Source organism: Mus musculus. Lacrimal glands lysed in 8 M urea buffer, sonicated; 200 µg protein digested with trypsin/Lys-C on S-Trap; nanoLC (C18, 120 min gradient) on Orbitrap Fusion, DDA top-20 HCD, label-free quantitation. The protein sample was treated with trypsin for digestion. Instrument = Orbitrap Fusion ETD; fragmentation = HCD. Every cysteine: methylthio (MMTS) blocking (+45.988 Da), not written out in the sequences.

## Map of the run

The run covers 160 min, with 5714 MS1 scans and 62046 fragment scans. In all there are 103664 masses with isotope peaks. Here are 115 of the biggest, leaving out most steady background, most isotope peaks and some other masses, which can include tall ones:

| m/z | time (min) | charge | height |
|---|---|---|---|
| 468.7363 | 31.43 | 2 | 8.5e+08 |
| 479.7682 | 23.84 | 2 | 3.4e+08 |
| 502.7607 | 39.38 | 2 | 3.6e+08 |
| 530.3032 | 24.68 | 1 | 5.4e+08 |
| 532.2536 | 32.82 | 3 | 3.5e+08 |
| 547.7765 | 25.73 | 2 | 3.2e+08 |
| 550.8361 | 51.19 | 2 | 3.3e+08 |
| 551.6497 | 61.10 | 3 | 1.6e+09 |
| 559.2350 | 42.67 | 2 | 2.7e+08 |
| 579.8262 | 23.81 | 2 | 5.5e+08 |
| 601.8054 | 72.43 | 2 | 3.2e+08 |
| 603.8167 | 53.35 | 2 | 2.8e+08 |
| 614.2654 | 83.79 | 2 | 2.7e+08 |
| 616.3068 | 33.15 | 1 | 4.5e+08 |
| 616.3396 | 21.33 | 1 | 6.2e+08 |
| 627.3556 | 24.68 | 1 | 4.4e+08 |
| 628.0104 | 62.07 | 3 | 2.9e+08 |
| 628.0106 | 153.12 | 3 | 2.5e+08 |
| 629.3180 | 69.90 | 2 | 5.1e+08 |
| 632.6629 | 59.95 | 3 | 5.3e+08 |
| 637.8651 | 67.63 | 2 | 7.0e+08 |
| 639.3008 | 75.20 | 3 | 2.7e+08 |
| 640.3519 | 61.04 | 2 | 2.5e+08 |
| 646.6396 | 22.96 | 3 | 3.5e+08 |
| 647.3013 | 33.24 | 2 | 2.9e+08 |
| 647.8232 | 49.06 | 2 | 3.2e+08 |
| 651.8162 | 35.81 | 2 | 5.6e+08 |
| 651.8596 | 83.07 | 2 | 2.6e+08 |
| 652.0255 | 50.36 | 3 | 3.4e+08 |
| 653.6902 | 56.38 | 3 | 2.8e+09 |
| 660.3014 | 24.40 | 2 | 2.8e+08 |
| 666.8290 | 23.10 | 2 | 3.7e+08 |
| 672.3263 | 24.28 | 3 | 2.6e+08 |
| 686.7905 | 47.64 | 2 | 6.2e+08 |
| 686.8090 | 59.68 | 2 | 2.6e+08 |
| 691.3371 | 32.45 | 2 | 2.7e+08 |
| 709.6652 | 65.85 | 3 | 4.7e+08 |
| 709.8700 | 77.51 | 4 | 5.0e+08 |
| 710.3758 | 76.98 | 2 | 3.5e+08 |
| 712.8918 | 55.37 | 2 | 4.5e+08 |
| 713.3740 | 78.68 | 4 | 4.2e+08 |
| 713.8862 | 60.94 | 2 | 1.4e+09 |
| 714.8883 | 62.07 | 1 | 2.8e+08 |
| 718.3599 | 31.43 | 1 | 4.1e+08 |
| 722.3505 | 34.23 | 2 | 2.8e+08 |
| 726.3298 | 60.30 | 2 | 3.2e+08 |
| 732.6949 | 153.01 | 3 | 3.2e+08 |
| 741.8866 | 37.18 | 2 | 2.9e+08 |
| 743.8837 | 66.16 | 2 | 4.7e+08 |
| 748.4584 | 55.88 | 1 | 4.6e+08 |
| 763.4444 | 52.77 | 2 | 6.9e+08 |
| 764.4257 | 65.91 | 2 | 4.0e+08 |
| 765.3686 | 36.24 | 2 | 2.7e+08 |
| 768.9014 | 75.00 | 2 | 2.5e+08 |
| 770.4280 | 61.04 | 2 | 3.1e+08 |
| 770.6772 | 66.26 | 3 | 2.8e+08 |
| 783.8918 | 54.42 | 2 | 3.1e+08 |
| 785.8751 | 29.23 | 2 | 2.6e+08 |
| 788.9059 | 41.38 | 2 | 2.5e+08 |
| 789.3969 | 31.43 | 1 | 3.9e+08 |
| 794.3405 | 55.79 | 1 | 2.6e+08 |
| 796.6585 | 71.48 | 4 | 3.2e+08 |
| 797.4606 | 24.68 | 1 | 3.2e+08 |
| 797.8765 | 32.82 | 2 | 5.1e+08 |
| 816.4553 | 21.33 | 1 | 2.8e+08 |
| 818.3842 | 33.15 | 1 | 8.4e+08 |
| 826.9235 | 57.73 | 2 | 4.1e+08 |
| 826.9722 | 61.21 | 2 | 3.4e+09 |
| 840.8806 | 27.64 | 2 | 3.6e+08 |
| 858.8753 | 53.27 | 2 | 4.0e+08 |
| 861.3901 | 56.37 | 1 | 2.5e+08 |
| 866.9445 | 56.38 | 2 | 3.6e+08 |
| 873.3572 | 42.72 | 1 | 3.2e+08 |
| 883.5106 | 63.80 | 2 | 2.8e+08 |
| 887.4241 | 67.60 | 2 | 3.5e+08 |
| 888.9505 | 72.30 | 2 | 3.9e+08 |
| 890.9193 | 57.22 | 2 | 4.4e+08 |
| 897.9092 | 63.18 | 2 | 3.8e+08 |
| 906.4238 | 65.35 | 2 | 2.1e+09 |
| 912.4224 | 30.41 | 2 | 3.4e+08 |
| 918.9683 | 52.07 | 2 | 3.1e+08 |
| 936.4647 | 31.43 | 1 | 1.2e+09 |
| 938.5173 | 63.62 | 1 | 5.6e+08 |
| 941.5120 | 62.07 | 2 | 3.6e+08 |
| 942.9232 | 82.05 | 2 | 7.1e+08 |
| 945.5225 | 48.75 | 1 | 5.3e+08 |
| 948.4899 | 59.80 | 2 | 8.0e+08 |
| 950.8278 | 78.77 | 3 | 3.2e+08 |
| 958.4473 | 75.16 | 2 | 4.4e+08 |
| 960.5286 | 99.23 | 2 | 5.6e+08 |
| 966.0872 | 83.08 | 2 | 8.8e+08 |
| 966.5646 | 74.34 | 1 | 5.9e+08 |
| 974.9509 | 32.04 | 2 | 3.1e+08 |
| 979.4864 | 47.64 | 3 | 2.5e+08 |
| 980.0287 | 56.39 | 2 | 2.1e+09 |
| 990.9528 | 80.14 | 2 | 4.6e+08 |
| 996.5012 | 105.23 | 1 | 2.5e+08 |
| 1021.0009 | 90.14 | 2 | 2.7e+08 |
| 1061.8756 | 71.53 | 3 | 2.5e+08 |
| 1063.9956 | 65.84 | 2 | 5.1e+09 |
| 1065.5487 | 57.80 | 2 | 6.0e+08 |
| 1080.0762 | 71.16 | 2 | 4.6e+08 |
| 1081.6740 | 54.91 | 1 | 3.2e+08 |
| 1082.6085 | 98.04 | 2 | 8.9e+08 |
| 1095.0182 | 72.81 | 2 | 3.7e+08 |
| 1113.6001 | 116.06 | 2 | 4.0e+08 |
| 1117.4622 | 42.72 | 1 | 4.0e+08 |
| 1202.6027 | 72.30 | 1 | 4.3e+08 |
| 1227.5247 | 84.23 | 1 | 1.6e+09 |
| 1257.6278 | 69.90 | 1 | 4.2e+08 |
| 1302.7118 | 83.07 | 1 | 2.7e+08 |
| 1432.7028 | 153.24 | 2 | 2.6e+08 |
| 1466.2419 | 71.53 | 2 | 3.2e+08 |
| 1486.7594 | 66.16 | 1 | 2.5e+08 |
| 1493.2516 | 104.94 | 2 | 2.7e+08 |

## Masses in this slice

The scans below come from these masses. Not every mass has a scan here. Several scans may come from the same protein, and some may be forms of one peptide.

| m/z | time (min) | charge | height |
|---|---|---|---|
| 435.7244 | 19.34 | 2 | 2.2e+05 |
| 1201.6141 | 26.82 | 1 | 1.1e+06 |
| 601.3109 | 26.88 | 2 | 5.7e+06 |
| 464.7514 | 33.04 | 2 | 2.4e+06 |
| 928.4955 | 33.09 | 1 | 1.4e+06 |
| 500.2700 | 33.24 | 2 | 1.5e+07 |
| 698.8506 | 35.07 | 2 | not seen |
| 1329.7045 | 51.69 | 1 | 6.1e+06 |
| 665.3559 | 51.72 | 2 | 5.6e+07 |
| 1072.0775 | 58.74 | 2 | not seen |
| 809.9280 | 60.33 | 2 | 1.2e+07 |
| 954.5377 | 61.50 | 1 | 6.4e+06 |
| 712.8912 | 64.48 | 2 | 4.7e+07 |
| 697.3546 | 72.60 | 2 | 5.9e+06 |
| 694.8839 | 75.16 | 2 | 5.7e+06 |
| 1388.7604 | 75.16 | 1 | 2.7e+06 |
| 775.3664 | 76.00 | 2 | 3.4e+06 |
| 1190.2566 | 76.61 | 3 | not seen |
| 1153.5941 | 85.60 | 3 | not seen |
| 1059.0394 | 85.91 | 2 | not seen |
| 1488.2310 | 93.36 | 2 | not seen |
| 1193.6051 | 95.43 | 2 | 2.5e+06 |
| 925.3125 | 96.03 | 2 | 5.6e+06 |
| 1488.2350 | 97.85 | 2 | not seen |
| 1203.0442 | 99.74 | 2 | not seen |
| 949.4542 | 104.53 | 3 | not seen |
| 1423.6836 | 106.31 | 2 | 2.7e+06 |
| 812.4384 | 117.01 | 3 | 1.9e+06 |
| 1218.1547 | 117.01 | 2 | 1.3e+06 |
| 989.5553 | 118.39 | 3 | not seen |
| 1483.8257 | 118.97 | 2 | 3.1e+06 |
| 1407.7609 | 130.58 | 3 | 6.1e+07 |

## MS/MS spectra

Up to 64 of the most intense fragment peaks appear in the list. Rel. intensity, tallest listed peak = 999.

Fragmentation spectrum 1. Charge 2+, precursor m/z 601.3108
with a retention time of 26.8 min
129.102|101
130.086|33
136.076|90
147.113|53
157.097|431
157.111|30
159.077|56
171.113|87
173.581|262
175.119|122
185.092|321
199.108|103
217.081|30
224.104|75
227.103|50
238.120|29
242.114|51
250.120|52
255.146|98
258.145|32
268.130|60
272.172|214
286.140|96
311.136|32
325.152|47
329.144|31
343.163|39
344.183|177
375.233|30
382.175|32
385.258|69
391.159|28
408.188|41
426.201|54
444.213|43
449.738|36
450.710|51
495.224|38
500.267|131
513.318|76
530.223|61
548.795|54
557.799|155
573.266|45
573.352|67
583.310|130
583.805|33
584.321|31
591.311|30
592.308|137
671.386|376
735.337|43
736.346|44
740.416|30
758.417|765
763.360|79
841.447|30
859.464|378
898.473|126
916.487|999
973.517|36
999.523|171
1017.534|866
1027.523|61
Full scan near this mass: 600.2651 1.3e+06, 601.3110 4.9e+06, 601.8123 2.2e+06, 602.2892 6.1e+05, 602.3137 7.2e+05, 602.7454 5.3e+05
Annotated peaks:
a2 157.097
internal TG 159.077
internal PT-CO 171.113
y1 175.119
b2 185.092
internal PT 199.108
y2-NH3 255.146
a3 258.145
b3-H2O 268.130
y2 272.172
b3 286.140
b4-H2O 325.152
b4 343.163
y3 385.258
b5-H2O 426.201
b5 444.213
y9-H2O^2 449.738
y10-H2O^2 500.267
y4 513.318
y11-H2O^2 548.795
y11^2 557.799
p-H2O^2 592.308
y6 671.386
y7 758.417
y8-H2O 841.447
y8 859.464
y9-H2O 898.473
y9 916.487
y10-H2O 999.523
y10 1017.534
Best match: SPTGTSASQLPR, very strong, 99%
Source protein: Peroxisomal membrane protein 11C (Pex11g, Q6P6M5)

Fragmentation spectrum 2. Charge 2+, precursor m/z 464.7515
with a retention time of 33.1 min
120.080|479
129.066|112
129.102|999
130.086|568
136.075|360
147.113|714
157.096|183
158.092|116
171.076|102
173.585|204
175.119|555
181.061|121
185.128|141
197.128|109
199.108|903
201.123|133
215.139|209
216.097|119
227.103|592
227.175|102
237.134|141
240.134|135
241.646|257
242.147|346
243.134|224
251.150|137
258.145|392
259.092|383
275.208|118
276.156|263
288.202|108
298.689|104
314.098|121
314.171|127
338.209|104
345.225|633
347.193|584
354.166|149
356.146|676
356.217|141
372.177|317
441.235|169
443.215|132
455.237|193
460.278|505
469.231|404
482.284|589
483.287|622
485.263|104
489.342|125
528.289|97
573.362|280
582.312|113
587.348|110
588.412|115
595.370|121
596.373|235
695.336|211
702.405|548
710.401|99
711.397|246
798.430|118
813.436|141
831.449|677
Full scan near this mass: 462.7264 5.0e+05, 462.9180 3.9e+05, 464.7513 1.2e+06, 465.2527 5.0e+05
Annotated peaks:
y1-H2O 129.102
y1-NH3 130.086
y1 147.113
internal LA 185.128
a2 199.108
internal EI-CO 215.139
b2 227.103
internal IL 227.175
internal EI 243.134
y2-H2O 258.145
internal EE 259.092
y2 276.156
internal LAE 314.171
internal EIL-H2O 338.209
y3 347.193
internal EEI-H2O 354.166
b3 356.146
internal EIL 356.217
internal EEI 372.177
a4 441.235
y4 460.278
b4 469.231
internal EEIL 485.263
y5 573.362
b5 582.312
y6 702.405
y7-H2O 813.436
y7 831.449
Best match: PEEILAEK, very strong, 99%
Source protein: Carboxylesterase 1D (Ces1d, Q8VCT4) (or a close relative)

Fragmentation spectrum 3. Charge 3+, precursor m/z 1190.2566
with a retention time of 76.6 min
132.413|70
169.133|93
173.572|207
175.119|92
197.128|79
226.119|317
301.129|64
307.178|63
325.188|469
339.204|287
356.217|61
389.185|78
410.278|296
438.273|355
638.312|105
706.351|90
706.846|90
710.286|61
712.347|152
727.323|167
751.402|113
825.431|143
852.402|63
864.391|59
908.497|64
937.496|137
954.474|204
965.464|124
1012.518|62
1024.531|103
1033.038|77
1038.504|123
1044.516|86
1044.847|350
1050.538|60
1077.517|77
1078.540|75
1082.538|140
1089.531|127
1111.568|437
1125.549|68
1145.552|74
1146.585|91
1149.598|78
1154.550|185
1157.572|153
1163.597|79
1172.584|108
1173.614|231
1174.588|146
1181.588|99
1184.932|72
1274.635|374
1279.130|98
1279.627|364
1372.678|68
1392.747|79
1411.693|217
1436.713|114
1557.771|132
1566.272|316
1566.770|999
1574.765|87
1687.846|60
Annotated peaks:
a2 169.133
y1 175.119
b2 197.128
b3-H2O 307.178
b3 325.188
internal PQI 339.204
internal PYGA 389.185
a4 410.278
b4 438.273
y6 638.312
y13^2 706.351
y13^2 M+1 706.846
y7 751.402
y9 937.496
y10 1024.531
y19^2 1089.531
y11 1111.568
y20-NH3^2 1145.552
b11 1149.598
y12 1274.635
y22^2 1279.130
y13 1411.693
y28-NH3^2 1557.771
y28^2 1566.272
y28^2 M+1 1566.770
y14 1574.765
y15 1687.846
Best match: VPQIPYGASVHIEPYTELYHYSSSVITSSSTR, very strong, 99%
Source protein: Nidogen-1 (Nid1, P10493)

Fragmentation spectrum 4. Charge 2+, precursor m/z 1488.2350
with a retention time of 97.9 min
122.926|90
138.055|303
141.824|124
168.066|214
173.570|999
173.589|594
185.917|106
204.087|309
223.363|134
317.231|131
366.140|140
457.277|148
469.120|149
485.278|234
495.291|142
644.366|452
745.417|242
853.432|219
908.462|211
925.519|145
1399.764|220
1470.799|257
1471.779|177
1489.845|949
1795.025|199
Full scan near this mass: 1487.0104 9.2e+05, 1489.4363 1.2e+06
Annotated peaks:
a4 457.277
b4 485.278
y6 644.366
y7 745.417
y8 908.462
Best match: KENIPLQFSEDCLYLNIYTPADLTK isolated at M+1, weak, 60%
Source protein: Carboxylesterase 1D (Ces1d, Q8VCT4), if the peptide is right

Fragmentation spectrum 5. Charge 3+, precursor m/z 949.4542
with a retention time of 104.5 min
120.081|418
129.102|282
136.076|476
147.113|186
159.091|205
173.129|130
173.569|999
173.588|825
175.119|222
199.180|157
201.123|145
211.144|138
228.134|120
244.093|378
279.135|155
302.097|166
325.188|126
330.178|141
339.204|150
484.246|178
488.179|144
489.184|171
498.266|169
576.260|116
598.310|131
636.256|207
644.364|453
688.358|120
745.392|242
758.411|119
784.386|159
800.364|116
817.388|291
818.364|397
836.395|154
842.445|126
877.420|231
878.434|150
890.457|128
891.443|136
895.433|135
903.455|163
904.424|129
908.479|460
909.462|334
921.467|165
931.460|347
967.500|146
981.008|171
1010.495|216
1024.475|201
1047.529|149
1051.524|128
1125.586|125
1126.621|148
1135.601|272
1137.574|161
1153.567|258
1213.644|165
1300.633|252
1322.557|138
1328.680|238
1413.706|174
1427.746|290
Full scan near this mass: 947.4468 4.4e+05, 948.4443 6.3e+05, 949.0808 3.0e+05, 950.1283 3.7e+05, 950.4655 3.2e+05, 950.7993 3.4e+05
Annotated peaks:
imm F 120.081
y1-H2O 129.102
imm Y 136.076
y1 147.113
b2 244.093
internal NIP 325.188
internal PLQ 339.204
y6 644.364
b7 842.445
y8-H2O 890.457
y8-NH3 891.443
y8 908.479
y10 1135.601
b11 1322.557
Best match: ENIPLQFSEDCLYLNIYTPADLTK, strong, 90%
Source protein: Carboxylesterase 1D (Ces1d, Q8VCT4)

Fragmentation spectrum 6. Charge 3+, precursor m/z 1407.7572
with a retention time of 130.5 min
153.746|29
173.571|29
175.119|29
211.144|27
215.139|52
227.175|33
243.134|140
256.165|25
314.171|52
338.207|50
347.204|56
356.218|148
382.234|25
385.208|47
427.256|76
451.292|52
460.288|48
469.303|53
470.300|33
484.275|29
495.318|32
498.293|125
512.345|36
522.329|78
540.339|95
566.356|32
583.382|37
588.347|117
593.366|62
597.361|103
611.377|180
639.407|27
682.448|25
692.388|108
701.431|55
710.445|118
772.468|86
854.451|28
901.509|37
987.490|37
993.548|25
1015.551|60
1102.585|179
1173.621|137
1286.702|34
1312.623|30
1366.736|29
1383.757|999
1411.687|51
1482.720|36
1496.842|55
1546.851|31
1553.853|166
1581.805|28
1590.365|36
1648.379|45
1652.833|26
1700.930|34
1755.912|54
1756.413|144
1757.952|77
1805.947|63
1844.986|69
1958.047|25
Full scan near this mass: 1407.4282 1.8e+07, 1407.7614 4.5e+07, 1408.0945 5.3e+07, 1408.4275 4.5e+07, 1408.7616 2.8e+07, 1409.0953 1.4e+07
Annotated peaks:
b2 227.175
y10^2 522.329
y31^2 1648.379
b31^2 1652.833
b18 1805.947
Best match: LLLDPSSTPTKALNGAEPNYHSLPSARTDEQALLSSILAK isolated at M+2, weak, 60%
Source protein: Ragulator complex protein LAMTOR1 (Lamtor1, Q9CQ22), if the peptide is right

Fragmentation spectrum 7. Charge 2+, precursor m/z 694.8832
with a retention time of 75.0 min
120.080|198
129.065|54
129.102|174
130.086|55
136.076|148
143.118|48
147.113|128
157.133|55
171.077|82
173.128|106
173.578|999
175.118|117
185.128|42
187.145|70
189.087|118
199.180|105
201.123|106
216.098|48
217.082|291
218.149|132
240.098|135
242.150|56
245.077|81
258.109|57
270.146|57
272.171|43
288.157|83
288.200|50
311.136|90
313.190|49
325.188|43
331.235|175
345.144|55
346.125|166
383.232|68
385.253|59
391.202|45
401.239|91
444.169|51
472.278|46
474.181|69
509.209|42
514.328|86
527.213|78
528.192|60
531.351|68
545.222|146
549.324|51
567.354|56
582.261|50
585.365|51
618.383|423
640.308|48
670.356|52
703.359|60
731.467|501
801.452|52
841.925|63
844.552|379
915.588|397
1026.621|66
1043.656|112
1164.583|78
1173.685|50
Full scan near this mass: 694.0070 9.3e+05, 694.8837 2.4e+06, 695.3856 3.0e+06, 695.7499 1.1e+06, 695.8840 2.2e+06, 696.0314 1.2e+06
Annotated peaks:
y1-H2O 129.102
y1-NH3 130.086
y1 147.113
internal AL-CO 157.133
internal AL 185.128
a2 189.087
y2-NH3 201.123
b2 217.082
y2 218.149
internal EQ-H2O 240.098
internal DE 245.077
internal EQ 258.109
internal LSS-H2O 270.146
internal LSS 288.157
internal QAL 313.190
y3 331.235
b3 346.125
internal LLSS 401.239
b4 474.181
y5-NH3 514.328
b5-H2O 527.213
b5-NH3 528.192
y5 531.351
b5 545.222
y6 618.383
y7 731.467
y8 844.552
y9 915.588
y10-NH3 1026.621
y10 1043.656
Best match: TDEQALLSSILAK, very strong, 99%
Source protein: Ragulator complex protein LAMTOR1 (Lamtor1, Q9CQ22)

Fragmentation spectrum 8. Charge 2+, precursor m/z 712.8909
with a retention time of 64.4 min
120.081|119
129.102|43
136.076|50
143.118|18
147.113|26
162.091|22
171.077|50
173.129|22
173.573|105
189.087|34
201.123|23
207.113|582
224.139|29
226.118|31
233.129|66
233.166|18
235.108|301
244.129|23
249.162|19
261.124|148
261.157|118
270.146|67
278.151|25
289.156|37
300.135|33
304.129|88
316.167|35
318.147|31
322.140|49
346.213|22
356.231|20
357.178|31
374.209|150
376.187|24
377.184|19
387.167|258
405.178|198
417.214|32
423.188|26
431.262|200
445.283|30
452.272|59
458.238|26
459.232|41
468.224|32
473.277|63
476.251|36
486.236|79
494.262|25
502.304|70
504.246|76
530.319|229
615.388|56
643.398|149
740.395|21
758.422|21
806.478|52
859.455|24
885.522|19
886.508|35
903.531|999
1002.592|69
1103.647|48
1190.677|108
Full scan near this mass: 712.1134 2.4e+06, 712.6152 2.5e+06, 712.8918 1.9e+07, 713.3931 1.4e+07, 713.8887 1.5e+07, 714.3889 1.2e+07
Annotated peaks:
imm F 120.081
y1-H2O 129.102
imm Y 136.076
y1 147.113
internal ST-H2O 171.077
internal TV-CO 173.129
internal ST 189.087
internal TV 201.123
a2 207.113
internal PY-CO 233.129
b2 235.108
y2-NH3 244.129
internal PY 261.124
y2 261.157
b3-H2O 304.129
b3 322.140
y3-H2O 356.231
internal PYI 374.209
b4-H2O 405.178
b4 423.188
y4 431.262
y8^2 452.272
internal VPYI 473.277
b5-H2O 504.246
y7 806.478
y8-NH3 886.508
y8 903.531
y9 1002.592
y10 1103.647
y11 1190.677
Best match: SFSTVPYIVGINK, very strong, 99%
Source protein: Carboxylesterase 1D (Ces1d, Q8VCT4)

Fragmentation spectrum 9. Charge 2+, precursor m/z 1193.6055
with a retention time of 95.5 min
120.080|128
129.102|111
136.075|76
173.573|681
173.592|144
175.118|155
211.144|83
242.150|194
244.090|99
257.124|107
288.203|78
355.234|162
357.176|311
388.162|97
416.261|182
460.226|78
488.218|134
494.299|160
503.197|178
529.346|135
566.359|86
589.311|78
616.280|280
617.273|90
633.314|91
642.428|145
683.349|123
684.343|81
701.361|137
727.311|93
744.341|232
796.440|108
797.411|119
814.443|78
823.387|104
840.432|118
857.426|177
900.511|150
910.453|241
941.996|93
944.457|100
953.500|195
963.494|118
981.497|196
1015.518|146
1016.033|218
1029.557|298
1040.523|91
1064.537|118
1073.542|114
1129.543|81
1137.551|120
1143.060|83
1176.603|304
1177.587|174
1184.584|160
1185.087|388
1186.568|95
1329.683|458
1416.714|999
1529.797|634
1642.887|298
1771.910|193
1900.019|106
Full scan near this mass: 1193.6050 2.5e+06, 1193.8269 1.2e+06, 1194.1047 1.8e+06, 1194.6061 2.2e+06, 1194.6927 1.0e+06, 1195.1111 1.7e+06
Annotated peaks:
imm Y 136.075
y1 175.118
b2 242.150
internal QQ 257.124
y2 288.203
internal QII 355.234
b3 357.176
internal MQQ 388.162
y3 416.261
a4 460.226
b4 488.218
y4 529.346
b5 616.280
y5 642.428
b6-NH3 727.311
b6 744.341
b7 857.426
y7 900.511
y16^2 1015.518
y8 1029.557
b9-NH3 1040.523
y17-NH3^2 1064.537
p-NH3^2 1185.087
y10 1329.683
y11 1416.714
y12 1529.797
y13 1642.887
Best match: LQDMQQIISHYEEELIQLR, very strong, 99%
Source protein: Keratin, type I cytoskeletal 23 (Krt23, Q99PS0) (or a close relative), a common contaminant

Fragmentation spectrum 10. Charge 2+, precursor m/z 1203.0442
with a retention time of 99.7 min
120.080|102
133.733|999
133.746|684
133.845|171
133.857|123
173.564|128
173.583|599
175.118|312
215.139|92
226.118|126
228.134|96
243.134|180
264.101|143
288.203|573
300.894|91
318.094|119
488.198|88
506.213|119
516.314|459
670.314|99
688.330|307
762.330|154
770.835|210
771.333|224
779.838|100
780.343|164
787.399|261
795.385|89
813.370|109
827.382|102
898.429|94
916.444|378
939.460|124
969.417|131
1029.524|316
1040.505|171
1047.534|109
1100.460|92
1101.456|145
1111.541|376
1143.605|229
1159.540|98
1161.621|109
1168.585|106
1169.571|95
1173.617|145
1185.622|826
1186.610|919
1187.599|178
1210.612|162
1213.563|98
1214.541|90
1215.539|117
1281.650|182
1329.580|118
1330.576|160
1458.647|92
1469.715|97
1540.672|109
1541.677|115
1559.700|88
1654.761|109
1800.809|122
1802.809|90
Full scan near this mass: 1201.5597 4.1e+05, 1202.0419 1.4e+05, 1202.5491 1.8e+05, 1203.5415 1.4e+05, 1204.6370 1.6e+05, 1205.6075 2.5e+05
Annotated peaks:
imm F 120.080
b3-H2O 318.094
b5-H2O 488.198
b5 506.213
y8 939.460
y9 1040.505
y10 1111.541
y11 1210.612
y12 1281.650
y14 1469.715
y17 1800.809
Best match: VSCLGVTDDGMAVATGSWDSFLK, strong, 90%
Source protein: Guanine nucleotide-binding protein G(I)/G(S)/G(T) subunit beta-2 (Gnb2, P62880) (or a close relative)

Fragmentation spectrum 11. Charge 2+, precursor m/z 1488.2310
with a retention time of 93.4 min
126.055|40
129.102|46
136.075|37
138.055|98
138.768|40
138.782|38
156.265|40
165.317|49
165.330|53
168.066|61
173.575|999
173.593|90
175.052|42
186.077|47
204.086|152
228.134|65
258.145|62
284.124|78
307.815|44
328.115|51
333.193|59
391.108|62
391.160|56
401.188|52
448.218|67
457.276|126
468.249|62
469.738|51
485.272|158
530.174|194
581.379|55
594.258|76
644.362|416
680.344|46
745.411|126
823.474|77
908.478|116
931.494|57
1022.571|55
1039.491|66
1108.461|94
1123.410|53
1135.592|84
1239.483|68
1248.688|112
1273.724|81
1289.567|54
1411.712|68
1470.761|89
Annotated peaks:
y1-H2O 129.102
imm Y 136.075
b2 258.145
internal PAD 284.124
a4 457.276
b4-NH3 468.249
b4 485.272
y6 644.362
y7 745.411
b7 823.474
y8 908.478
y10 1135.592
y11 1248.688
Best match: KENIPLQFSEDCLYLNIYTPADLTK isolated at M+1, strong, 90%
Source protein: Carboxylesterase 1D (Ces1d, Q8VCT4)

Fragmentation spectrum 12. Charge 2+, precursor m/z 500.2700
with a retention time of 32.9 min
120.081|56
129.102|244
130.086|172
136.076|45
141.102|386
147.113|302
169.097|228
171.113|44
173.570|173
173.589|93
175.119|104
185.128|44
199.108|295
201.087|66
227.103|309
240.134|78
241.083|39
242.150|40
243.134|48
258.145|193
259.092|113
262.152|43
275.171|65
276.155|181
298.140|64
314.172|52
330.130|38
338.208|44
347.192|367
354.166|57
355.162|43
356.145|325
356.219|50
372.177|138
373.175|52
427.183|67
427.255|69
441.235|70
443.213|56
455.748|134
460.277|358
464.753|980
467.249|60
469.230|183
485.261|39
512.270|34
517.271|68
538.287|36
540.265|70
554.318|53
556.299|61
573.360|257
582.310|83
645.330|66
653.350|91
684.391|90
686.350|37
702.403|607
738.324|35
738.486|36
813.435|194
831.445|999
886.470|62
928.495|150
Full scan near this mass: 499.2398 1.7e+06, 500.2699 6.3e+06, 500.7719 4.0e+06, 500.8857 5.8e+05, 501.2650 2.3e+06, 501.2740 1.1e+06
Against scan 2, this peptide measures about 71.04 Da heavier. The peaks in common include that scan's y1, y2, y3, y4, y5, y6 and y7. Moved by the same mass: that scan's b2 to 298.140 (b3 here), b3 to 427.183 (b4 here), b4 to 540.265 (b5 here), b5 to 653.350 (b6 here).
Annotated peaks:
y1-H2O 129.102
y1-NH3 130.086
a2 141.102
y1 147.113
b2 169.097
internal LA 185.128
internal PE-CO 199.108
internal AE 201.087
internal PE 227.103
internal EE-H2O 241.083
internal EI 243.134
y2-H2O 258.145
internal EE 259.092
y2 276.155
b3 298.140
internal LAE 314.172
internal EIL-H2O 338.208
y3 347.192
internal EEI-H2O 354.166
internal PEE 356.145
internal EIL 356.219
internal EEI 372.177
b4 427.183
internal EILA 427.255
y8-H2O^2 455.748
y4 460.277
y8^2 464.753
internal PEEI 469.230
internal EEIL 485.261
a5 512.270
b5 540.265
y5 573.360
internal PEEIL 582.310
b6 653.350
y6-H2O 684.391
y6 702.403
y7-H2O 813.435
y7 831.445
y8 928.495
Best match: APEEILAEK, very strong, 99%
Source protein: Carboxylesterase 1D (Ces1d, Q8VCT4) (or a close relative)

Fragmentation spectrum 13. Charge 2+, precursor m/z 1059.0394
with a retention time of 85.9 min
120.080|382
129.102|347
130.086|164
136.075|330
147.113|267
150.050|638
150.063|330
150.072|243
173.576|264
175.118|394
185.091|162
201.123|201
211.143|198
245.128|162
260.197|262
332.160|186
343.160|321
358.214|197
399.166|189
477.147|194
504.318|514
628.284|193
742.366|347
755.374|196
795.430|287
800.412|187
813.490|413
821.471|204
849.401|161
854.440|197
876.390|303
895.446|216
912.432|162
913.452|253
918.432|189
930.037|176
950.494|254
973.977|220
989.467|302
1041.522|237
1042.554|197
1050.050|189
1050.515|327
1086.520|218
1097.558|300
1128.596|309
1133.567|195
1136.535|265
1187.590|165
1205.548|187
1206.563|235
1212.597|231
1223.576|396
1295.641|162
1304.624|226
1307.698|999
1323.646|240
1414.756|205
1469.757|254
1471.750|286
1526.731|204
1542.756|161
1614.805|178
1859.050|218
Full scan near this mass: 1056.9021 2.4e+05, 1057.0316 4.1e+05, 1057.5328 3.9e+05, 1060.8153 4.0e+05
Annotated peaks:
imm F 120.080
y1-H2O 129.102
y1-NH3 130.086
y1 147.113
y2 260.197
internal SPF 332.160
internal PFL 358.214
y4 504.318
y7 795.430
b9 876.390
y18^2 973.977
b10 989.467
p-H2O^2 1050.050
p-NH3^2 1050.515
y10 1128.596
b11 1136.535
b12-H2O 1205.548
b12 1223.576
b13-H2O 1304.624
b15 1526.731
y14 1542.756
Best match: AVIGD[Dehydrated]HGDEIFSVFGSPFLK, moderate, 70%; AVIGDHGD[Dehydrated]EIFSVFGSPFLK, very weak, 10%
Positional isomers that this scan does not fully resolve.
Source protein: Carboxylesterase 1D (Ces1d, Q8VCT4), if the peptide is right

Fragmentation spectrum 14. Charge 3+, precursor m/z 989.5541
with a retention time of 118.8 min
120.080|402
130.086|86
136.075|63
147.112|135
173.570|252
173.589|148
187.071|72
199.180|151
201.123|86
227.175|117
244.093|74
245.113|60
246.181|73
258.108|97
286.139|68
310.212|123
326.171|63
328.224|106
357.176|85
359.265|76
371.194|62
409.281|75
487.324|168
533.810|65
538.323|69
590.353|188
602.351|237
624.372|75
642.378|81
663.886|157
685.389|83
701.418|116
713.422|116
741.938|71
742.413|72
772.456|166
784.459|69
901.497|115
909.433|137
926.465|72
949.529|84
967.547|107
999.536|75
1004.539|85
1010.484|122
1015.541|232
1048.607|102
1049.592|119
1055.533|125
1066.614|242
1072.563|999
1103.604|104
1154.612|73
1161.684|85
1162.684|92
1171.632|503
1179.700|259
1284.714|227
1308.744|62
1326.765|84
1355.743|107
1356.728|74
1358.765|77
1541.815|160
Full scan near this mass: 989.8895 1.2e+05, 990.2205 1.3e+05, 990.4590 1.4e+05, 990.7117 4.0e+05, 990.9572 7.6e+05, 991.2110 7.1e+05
Annotated peaks:
imm F 120.080
y1-NH3 130.086
y1 147.112
internal GE 187.071
a2 199.180
internal TV 201.123
b2 227.175
internal NE 244.093
y2 246.181
internal GEA 258.108
internal VGE 286.139
b3-H2O 310.212
internal PDL 326.171
b3 328.224
internal DQL 357.176
y3 359.265
internal GEAL 371.194
b4-H2O 409.281
y4 487.324
internal PDLVL 538.323
y5 602.351
b6-H2O 624.372
b6 642.378
internal PDLVLF 685.389
y6 701.418
y7 772.456
y8 901.497
b9-H2O 949.529
b9 967.547
y9 1015.541
b10-H2O 1048.607
b10-NH3 1049.592
y10-NH3 1055.533
b10 1066.614
y10 1072.563
y11-NH3 1154.612
b11-H2O 1161.684
b11-H2O M+1 1162.684
y11 1171.632
b11 1179.700
y12 1284.714
b12-H2O 1308.744
b12 1326.765
y13 1355.743
y15 1541.815
Best match: LITVNTPDLVLFVGEALVGNEAVDQLVK, very strong, 99%
Source protein: Signal recognition particle receptor subunit alpha (Srpra, Q9DBG7)

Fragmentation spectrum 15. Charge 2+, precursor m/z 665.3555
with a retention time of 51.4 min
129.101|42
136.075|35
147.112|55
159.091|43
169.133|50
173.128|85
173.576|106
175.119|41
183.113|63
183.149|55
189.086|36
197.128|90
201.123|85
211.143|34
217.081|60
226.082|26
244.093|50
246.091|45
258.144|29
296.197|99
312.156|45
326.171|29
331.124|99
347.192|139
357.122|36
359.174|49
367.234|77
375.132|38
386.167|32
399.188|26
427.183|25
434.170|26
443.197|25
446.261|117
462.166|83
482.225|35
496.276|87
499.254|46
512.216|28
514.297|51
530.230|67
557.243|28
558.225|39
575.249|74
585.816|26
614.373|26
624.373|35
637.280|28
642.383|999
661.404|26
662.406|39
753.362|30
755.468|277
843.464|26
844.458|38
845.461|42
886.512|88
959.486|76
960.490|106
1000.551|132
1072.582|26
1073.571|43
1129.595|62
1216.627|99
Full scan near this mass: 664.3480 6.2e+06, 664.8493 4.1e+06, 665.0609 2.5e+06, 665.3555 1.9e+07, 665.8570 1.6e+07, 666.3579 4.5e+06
Annotated peaks:
y1-H2O 129.101
y1 147.112
internal PV-CO 169.133
a2 173.128
b2-H2O 183.113
internal IP-CO 183.149
internal SE-CO 189.086
internal PV 197.128
b2 201.123
internal IP 211.143
internal SE 217.081
internal EN-H2O 226.082
internal EN 244.093
internal NM 246.091
y2-H2O 258.144
internal PVV 296.197
b3-H2O 312.156
internal SEN 331.124
y3 347.192
internal ENM-H2O 357.122
internal NMI 359.174
internal PVVA 367.234
internal ENM 375.132
b4-NH3 427.183
y4 446.261
internal SENM 462.166
internal PVVAE 496.276
b5-H2O 557.243
b5-NH3 558.225
b5 575.249
y6-H2O 624.373
y6 642.383
y7 755.468
y8 886.512
y9 1000.551
y10 1129.595
y11 1216.627
Best match: ISENMIPVVAEK, very strong, 99%
Source protein: Carboxylesterase 1D (Ces1d, Q8VCT4)

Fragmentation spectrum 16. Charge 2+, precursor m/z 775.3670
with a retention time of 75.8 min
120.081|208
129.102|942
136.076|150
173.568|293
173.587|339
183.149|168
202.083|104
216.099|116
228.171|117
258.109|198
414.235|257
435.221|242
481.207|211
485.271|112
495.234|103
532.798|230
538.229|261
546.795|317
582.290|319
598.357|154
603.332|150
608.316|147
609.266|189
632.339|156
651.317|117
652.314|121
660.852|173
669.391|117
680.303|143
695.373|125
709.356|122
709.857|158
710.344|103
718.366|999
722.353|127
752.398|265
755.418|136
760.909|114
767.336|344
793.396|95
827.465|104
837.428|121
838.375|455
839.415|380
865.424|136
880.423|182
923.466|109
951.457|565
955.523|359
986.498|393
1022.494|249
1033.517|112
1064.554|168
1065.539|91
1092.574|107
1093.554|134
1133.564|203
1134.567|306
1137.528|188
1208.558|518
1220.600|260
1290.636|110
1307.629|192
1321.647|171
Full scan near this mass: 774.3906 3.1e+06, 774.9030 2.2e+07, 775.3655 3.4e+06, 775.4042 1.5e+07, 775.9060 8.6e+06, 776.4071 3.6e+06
Annotated peaks:
imm F 120.081
y1-H2O 129.102
b2 202.083
y5 435.221
y6 582.290
y7 695.373
y8 752.398
y10 986.498
y11 1133.564
y12 1220.600
Best match: NSQSFFSGLFGGSSK, very strong, 99%
Source protein: Alpha-soluble NSF attachment protein (Napa, Q9DB05)

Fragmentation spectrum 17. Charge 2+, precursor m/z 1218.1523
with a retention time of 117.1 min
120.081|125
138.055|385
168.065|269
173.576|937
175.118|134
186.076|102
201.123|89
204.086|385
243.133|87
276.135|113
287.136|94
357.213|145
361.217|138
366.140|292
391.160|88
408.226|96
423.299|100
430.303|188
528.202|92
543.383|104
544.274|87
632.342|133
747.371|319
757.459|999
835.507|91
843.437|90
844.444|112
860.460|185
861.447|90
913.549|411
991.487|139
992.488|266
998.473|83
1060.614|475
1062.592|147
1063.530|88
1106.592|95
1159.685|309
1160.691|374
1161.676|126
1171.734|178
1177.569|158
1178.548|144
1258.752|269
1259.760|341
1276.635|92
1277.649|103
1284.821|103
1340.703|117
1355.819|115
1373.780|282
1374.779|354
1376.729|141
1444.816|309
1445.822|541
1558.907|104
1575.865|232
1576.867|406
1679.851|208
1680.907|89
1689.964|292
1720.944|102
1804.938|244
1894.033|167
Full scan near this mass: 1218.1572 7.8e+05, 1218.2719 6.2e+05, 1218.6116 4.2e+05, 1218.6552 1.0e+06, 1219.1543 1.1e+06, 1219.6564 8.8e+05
Annotated peaks:
imm F 120.081
y1 175.118
b3 357.213
y3 361.217
internal FQD 391.160
b5 632.342
b6 747.371
y7 757.459
b7-NH3 843.437
b7 860.460
y9 913.549
b8 991.487
y10 1060.614
y11 1159.685
y11 M+1 1160.691
b10 1177.569
y12 1258.752
y12 M+1 1259.760
b11 1276.635
b11 M+1 1277.649
y13 1373.780
y13 M+1 1374.779
y14 1444.816
y14 M+1 1445.822
y15 1575.865
y15 M+1 1576.867
Best match: KDLFQDLMADVVFGVPSVIVSR, very strong, 99%
Source protein: Carboxylesterase 1D (Ces1d, Q8VCT4)

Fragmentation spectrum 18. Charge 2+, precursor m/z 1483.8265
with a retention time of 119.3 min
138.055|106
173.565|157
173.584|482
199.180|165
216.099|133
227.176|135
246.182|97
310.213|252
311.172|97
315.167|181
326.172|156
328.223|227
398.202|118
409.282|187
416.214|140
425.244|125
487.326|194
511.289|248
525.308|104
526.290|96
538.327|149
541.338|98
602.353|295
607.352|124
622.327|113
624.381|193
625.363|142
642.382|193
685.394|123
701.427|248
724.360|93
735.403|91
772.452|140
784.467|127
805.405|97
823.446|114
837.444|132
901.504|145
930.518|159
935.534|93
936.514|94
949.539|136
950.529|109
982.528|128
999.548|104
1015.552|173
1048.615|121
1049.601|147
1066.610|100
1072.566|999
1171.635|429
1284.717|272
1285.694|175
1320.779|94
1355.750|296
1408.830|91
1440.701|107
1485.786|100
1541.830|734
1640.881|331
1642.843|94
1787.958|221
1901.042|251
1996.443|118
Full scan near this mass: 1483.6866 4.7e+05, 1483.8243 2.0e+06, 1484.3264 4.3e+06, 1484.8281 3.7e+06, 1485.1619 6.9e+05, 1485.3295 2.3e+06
Same neutral mass as scan 14, in a different charge state. Shared peaks include scan 14's y7, y8, y9, y10, y11, y12, y13 and y15.
Annotated peaks:
a2 199.180
internal NT 216.099
b2 227.176
y2 246.182
b3-H2O 310.213
internal TVN 315.167
internal PDL 326.172
b3 328.223
b4-H2O 409.282
internal TVNT 416.214
internal PDLV 425.244
y4 487.326
internal PDLVL 538.327
b5 541.338
y5 602.353
b6-H2O 624.381
b6-NH3 625.363
b6 642.382
internal PDLVLF 685.394
y6 701.427
y7 772.452
b8-NH3 837.444
y8 901.504
b9-H2O 949.539
b9-NH3 950.529
y9 1015.552
b10-H2O 1048.615
b10-NH3 1049.601
b10 1066.610
y10 1072.566
y11 1171.635
y12 1284.717
y13 1355.750
b13-NH3 1408.830
y15 1541.830
y16 1640.881
y17 1787.958
y18 1901.042
Best match: LITVNTPDLVLFVGEALVGNEAVDQLVK, very strong, 99%
Source protein: Signal recognition particle receptor subunit alpha (Srpra, Q9DBG7)

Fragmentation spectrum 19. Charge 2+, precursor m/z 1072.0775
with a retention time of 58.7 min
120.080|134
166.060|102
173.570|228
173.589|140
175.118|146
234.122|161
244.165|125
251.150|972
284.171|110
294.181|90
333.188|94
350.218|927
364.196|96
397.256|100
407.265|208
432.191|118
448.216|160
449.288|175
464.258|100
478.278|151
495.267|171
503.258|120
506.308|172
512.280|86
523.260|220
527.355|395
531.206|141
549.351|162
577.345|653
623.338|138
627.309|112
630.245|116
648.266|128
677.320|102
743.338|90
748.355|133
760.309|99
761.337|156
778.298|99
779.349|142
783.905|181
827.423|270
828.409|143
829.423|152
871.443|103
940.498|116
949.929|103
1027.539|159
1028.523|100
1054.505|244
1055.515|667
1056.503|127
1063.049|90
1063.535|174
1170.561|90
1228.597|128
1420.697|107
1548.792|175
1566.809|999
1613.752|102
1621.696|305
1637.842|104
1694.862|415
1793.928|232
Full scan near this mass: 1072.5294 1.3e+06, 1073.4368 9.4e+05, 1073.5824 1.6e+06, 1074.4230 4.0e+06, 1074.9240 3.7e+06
Annotated peaks:
b2 251.150
y2 284.171
b3 350.218
y3 397.256
b4 449.288
b5 506.308
y4 512.280
a6 549.351
b6 577.345
y5 627.309
y15^2 783.905
y7 827.423
y8 940.498
y9 1027.539
y15-H2O 1548.792
y15 1566.809
y16 1637.842
y17 1694.862
y18 1793.928
Best match: LHVVGAPGGQSLSLSLDDLHK, very strong, 99%
Source protein: Sulfite oxidase, mitochondrial (Suox, Q8R086)

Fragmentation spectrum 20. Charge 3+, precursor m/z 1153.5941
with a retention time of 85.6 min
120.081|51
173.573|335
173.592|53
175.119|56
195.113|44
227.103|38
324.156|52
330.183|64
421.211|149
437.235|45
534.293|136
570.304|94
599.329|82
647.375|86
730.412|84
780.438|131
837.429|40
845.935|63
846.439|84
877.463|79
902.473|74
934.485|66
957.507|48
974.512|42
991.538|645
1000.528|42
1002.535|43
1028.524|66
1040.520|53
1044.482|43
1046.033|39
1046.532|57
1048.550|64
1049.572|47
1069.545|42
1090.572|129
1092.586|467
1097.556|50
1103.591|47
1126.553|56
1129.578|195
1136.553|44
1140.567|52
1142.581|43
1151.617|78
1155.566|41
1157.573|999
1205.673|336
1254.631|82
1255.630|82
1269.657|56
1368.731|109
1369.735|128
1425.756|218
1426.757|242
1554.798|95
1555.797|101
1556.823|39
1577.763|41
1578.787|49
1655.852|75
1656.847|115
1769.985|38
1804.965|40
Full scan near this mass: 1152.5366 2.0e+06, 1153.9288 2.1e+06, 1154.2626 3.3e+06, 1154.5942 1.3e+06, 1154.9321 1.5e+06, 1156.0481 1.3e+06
Annotated peaks:
imm F 120.081
y1 175.119
internal PP 195.113
internal EP 227.103
internal EPP 324.156
internal EPPP 421.211
internal PPPEL 534.293
y4 570.304
b5 599.329
internal PPPELL 647.375
y6 780.438
b15-NH3^2 837.429
b15^2 845.935
b15^2 M+1 846.439
y7-NH3 877.463
b16^2 902.473
b8 957.507
y8-NH3 974.512
y8 991.538
b9 1028.524
b19^2 1046.033
b19^2 M+1 1046.532
y9 1092.586
a10 1129.578
y20^2 1151.617
b10 1157.573
y10 1205.673
b11 1254.631
b11 M+1 1255.630
y11 1368.731
y11 M+1 1369.735
y12 1425.756
y12 M+1 1426.757
y13 1554.798
y13 M+1 1555.797
b14 1577.763
y14 1655.852
y14 M+1 1656.847
Best match: INSQRPFNAEPPPELLTEGYITPNPIFFTR, very strong, 99%
Source protein: Sulfite oxidase, mitochondrial (Suox, Q8R086)

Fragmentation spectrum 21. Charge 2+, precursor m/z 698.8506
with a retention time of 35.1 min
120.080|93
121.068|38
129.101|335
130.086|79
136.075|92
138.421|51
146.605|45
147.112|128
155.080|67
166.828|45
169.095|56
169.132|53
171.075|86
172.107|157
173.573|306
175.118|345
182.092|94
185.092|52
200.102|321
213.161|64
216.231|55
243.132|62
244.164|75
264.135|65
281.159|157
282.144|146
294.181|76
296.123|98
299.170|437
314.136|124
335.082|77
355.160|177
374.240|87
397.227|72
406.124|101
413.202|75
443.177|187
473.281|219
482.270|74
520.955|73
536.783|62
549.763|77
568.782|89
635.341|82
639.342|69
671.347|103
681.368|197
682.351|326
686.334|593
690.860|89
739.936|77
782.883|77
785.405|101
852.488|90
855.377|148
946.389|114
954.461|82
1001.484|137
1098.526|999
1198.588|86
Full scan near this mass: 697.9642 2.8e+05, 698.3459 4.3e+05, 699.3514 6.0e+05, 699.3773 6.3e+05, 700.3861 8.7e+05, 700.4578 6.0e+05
Annotated peaks:
y1-H2O 129.101
y1-NH3 130.086
y1 147.112
a2 172.107
b2-H2O 182.092
internal PS 185.092
b2 200.102
y2 244.164
b3-H2O 281.159
b3-NH3 282.144
b3 299.170
internal VPSE 413.202
internal PSEE 443.177
y10^2 549.763
y6 686.334
y7 785.405
y10 1098.526
Best match: QAVPSEVPSEEPK, very strong, 99%
Source protein: Eukaryotic translation initiation factor 2A (Eif2a, Q8BJW6)

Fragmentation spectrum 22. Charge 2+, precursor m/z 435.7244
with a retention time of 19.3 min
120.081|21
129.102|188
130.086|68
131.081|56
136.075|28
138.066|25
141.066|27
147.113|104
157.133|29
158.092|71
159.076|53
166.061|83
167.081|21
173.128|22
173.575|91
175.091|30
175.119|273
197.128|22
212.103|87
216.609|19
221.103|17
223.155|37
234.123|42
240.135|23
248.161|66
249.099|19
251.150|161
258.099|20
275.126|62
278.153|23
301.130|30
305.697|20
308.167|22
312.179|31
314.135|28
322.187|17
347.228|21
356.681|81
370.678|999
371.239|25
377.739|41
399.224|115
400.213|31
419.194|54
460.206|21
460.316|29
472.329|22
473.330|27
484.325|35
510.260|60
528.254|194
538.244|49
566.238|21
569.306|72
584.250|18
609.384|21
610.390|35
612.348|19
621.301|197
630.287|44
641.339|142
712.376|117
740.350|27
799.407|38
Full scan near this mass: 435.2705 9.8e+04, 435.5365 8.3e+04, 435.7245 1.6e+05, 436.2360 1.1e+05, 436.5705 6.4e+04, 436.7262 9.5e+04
Annotated peaks:
a2 131.081
b2-H2O 141.066
y1-NH3 158.092
b2 159.076
y1 175.119
b3-H2O 212.103
y2 312.179
y4 528.254
y5 641.339
y6 712.376
y7 799.407
Best match: ASALESHR, very strong, 99%
Source protein: Peroxisomal membrane protein 11C (Pex11g, Q6P6M5)

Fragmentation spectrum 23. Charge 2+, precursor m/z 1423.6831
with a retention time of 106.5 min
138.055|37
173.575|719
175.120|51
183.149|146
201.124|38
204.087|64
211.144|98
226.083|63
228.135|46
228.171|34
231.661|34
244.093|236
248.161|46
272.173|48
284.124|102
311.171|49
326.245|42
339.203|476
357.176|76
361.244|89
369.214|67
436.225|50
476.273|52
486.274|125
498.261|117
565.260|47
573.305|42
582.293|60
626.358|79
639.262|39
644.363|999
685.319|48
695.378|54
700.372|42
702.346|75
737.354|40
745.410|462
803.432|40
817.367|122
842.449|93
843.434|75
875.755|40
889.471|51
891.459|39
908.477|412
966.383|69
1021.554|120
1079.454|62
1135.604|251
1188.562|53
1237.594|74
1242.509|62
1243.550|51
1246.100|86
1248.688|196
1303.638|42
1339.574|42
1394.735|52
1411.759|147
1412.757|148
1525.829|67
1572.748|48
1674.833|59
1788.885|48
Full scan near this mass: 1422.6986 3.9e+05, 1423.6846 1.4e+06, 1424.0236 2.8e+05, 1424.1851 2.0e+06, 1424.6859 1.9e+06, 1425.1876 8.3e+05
The same neutral mass as scan 5, at another charge, but 2 min later. Recurring here: that scan's b2, b7, y6, y8 and y10.
Annotated peaks:
internal IP-CO 183.149
internal IP 211.144
b2-H2O 226.083
internal NI 228.135
b2 244.093
y2 248.161
internal PAD 284.124
internal PLQ 339.203
b3 357.176
y3 361.244
b4-H2O 436.225
y4 476.273
internal PLQF 486.274
internal PADLT 498.261
internal PLQFS 573.305
y6-H2O 626.358
y6 644.363
b6 695.378
internal PLQFSE 702.346
y7 745.410
b7 842.449
y8-NH3 891.459
y8 908.477
y9 1021.554
y10 1135.604
y20-NH3^2 1188.562
y11 1248.688
y12-NH3 1394.735
y12 1411.759
y12 M+1 1412.757
y15 1788.885
Best match: ENIPLQFSEDCLYLNIYTPADLTK, very strong, 98%
Source protein: Carboxylesterase 1D (Ces1d, Q8VCT4)

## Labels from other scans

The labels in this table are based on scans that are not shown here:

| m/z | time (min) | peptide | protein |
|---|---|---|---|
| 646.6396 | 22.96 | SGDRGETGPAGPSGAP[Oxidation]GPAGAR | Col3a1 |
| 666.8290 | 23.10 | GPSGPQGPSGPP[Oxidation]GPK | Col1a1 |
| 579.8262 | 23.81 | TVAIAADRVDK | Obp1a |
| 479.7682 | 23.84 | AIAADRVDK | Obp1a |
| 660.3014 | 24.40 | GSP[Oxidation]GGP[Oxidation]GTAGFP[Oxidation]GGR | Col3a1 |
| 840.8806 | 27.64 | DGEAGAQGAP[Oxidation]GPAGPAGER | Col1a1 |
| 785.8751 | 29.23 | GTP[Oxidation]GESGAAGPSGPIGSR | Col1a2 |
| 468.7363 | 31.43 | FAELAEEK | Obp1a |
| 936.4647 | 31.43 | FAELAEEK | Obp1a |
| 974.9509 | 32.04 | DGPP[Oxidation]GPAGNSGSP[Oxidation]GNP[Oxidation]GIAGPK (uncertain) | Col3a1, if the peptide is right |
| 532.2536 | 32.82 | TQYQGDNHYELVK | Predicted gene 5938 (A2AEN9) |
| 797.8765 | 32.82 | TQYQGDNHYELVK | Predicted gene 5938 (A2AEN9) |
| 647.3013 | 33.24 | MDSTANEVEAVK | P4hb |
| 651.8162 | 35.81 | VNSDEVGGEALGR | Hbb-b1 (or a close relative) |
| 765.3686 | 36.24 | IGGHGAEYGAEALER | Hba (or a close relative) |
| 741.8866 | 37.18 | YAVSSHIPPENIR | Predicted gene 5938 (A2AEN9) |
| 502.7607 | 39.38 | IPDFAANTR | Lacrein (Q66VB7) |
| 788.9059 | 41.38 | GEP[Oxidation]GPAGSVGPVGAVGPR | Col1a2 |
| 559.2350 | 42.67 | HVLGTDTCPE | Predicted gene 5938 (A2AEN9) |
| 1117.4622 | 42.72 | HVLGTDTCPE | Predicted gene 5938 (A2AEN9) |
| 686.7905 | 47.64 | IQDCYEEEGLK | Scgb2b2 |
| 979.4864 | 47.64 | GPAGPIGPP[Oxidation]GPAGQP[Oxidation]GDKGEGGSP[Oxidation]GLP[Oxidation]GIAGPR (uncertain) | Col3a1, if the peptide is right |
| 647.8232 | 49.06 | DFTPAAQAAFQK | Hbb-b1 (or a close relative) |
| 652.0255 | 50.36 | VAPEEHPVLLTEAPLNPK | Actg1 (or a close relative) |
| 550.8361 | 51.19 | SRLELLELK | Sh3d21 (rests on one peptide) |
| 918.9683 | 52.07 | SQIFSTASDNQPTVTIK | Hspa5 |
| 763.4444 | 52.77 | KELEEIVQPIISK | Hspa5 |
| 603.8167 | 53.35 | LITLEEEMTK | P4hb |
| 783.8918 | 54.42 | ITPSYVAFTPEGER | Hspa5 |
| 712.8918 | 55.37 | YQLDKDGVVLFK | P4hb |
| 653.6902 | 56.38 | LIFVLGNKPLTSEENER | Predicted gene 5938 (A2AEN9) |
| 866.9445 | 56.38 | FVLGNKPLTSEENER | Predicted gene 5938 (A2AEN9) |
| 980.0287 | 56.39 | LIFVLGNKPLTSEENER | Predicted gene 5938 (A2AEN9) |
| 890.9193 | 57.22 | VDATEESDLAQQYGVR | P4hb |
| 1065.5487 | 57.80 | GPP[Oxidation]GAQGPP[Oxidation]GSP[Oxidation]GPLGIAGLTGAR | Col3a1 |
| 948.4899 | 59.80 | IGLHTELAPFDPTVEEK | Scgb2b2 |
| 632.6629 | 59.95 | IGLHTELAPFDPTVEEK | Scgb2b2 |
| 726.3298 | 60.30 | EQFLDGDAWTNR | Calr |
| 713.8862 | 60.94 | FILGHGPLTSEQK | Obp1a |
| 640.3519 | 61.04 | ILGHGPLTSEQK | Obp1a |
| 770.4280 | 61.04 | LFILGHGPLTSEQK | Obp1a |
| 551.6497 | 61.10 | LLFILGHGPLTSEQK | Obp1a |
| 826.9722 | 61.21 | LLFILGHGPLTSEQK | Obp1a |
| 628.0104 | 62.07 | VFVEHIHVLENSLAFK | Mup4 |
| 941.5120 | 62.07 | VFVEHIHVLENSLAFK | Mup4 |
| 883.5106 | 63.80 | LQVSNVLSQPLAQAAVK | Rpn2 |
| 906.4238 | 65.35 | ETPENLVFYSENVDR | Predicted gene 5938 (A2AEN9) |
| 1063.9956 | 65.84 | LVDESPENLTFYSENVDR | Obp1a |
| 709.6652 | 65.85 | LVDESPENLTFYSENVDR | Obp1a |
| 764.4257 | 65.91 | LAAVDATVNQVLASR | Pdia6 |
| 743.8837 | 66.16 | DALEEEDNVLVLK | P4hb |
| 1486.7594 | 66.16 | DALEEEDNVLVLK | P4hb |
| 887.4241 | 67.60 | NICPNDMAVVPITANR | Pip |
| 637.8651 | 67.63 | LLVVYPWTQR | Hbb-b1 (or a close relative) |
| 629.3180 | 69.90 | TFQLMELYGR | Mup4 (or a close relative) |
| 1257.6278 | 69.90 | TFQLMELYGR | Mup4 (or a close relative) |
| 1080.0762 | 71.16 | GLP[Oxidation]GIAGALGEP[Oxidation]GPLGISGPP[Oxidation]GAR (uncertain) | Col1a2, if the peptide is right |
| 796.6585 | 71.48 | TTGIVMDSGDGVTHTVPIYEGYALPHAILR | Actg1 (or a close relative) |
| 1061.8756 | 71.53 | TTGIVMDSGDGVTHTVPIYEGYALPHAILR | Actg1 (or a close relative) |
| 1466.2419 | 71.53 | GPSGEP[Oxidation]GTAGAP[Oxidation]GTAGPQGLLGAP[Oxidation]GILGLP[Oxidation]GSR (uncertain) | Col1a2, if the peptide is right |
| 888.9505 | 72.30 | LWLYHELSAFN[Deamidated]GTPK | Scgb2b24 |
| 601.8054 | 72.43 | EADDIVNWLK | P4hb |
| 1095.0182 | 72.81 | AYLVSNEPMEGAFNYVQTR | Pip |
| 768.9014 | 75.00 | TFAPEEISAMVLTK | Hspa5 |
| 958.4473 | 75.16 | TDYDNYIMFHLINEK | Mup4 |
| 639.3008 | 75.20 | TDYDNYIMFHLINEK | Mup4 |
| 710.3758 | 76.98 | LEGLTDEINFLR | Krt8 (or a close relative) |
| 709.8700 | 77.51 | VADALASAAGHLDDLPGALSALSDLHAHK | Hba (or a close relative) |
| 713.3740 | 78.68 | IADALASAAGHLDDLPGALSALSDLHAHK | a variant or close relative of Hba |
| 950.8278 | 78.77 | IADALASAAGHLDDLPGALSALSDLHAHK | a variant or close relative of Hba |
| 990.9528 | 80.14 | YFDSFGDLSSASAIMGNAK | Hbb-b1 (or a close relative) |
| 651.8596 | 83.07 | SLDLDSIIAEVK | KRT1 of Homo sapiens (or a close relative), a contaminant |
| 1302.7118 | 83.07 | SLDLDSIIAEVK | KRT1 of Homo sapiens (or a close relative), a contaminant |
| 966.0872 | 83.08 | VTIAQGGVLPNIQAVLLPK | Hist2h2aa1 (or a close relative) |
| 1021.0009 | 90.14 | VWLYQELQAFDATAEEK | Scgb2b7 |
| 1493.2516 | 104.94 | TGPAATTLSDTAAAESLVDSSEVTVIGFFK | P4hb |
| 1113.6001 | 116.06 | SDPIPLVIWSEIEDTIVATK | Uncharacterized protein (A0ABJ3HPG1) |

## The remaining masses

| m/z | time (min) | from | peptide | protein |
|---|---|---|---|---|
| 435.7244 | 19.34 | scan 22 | ASALESHR | Pex11g |
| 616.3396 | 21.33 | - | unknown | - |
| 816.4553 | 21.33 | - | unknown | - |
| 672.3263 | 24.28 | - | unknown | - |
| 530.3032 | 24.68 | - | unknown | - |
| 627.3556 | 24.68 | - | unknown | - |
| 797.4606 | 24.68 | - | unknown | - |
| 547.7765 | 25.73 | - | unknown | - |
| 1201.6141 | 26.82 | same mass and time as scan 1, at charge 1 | SPTGTSASQLPR | Pex11g |
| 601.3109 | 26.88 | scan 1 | SPTGTSASQLPR | Pex11g |
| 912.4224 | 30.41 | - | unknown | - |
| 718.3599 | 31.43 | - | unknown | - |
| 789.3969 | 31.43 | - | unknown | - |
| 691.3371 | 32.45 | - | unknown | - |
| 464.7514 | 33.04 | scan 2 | PEEILAEK | Ces1d (or a close relative) |
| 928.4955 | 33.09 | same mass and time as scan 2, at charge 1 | PEEILAEK | Ces1d (or a close relative) |
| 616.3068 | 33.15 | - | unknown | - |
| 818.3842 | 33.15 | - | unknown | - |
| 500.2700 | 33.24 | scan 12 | APEEILAEK | Ces1d (or a close relative) |
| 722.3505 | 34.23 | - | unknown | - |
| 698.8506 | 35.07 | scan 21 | QAVPSEVPSEEPK | Eif2a |
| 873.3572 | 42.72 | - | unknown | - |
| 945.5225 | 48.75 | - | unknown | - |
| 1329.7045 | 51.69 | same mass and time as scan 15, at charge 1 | ISENMIPVVAEK | Ces1d |
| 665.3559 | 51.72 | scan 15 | ISENMIPVVAEK | Ces1d |
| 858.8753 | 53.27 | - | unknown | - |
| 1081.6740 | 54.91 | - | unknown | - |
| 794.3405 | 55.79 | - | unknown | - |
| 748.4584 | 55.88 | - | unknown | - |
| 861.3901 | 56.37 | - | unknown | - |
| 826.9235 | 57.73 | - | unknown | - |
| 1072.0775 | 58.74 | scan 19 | LHVVGAPGGQSLSLSLDDLHK | Suox |
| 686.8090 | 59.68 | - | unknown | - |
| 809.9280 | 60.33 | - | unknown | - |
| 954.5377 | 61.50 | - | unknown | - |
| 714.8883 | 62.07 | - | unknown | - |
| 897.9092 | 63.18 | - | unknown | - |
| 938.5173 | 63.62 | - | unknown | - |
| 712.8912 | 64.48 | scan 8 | SFSTVPYIVGINK | Ces1d |
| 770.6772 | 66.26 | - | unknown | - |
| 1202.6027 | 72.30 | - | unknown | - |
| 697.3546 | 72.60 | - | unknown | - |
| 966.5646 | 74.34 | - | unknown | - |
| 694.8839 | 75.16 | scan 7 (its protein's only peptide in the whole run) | TDEQALLSSILAK | Lamtor1 (rests on one peptide) |
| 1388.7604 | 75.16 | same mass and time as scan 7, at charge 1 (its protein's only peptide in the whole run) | TDEQALLSSILAK | Lamtor1 (rests on one peptide) |
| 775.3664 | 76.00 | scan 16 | NSQSFFSGLFGGSSK | Napa |
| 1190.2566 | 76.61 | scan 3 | VPQIPYGASVHIEPYTELYHYSSSVITSSSTR | Nid1 |
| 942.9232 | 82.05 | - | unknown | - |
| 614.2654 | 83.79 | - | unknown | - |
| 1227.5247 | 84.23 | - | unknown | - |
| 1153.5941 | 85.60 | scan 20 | INSQRPFNAEPPPELLTEGYITPNPIFFTR | Suox |
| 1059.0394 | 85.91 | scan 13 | AVIGD[Dehydrated]HGDEIFSVFGSPFLK (uncertain) | Ces1d, if the peptide is right |
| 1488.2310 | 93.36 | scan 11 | KENIPLQFSEDCLYLNIYTPADLTK isolated at M+1 | Ces1d |
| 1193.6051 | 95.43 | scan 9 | LQDMQQIISHYEEELIQLR | Krt23 (or a close relative), a contaminant |
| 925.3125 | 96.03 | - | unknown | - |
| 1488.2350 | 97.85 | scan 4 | KENIPLQFSEDCLYLNIYTPADLTK isolated at M+1 (uncertain) | Ces1d, if the peptide is right |
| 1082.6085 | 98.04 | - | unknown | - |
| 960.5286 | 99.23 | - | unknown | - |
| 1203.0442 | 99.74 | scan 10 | VSCLGVTDDGMAVATGSWDSFLK | Gnb2 (or a close relative) |
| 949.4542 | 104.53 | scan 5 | ENIPLQFSEDCLYLNIYTPADLTK | Ces1d |
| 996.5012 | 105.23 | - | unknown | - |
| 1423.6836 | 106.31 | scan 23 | ENIPLQFSEDCLYLNIYTPADLTK | Ces1d |
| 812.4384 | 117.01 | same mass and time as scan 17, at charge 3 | KDLFQDLMADVVFGVPSVIVSR | Ces1d |
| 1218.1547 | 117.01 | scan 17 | KDLFQDLMADVVFGVPSVIVSR | Ces1d |
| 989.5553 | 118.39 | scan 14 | LITVNTPDLVLFVGEALVGNEAVDQLVK | Srpra |
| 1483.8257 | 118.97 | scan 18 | LITVNTPDLVLFVGEALVGNEAVDQLVK | Srpra |
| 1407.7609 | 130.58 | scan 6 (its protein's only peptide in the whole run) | LLLDPSSTPTKALNGAEPNYHSLPSARTDEQALLSSILAK isolated at M+2 (uncertain) | Lamtor1, if the peptide is right (rests on one peptide) |
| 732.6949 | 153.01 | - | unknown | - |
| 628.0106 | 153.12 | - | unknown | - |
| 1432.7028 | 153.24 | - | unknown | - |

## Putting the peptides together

- Scans 1 and 22: 2 peptides of Peroxisomal membrane protein 11C (Pex11g, Q6P6M5). These scans cover residues 8-15 and 157-168 of its 241 residues.
- Scans 2, 5, 8, 11, 12, 15, 17 and 23: 7 peptides of Carboxylesterase 1D (Ces1d, Q8VCT4). These scans cover residues 105-129, 330-351, 389-400 and 412-433 of its 565 residues. 2 of the peptides could also come from a close relative. Scans 4 and 13 may belong here too.
- Scans 19 and 20: 2 peptides of Sulfite oxidase, mitochondrial (Suox, Q8R086). These scans cover residues 189-218 and 233-253 of its 546 residues.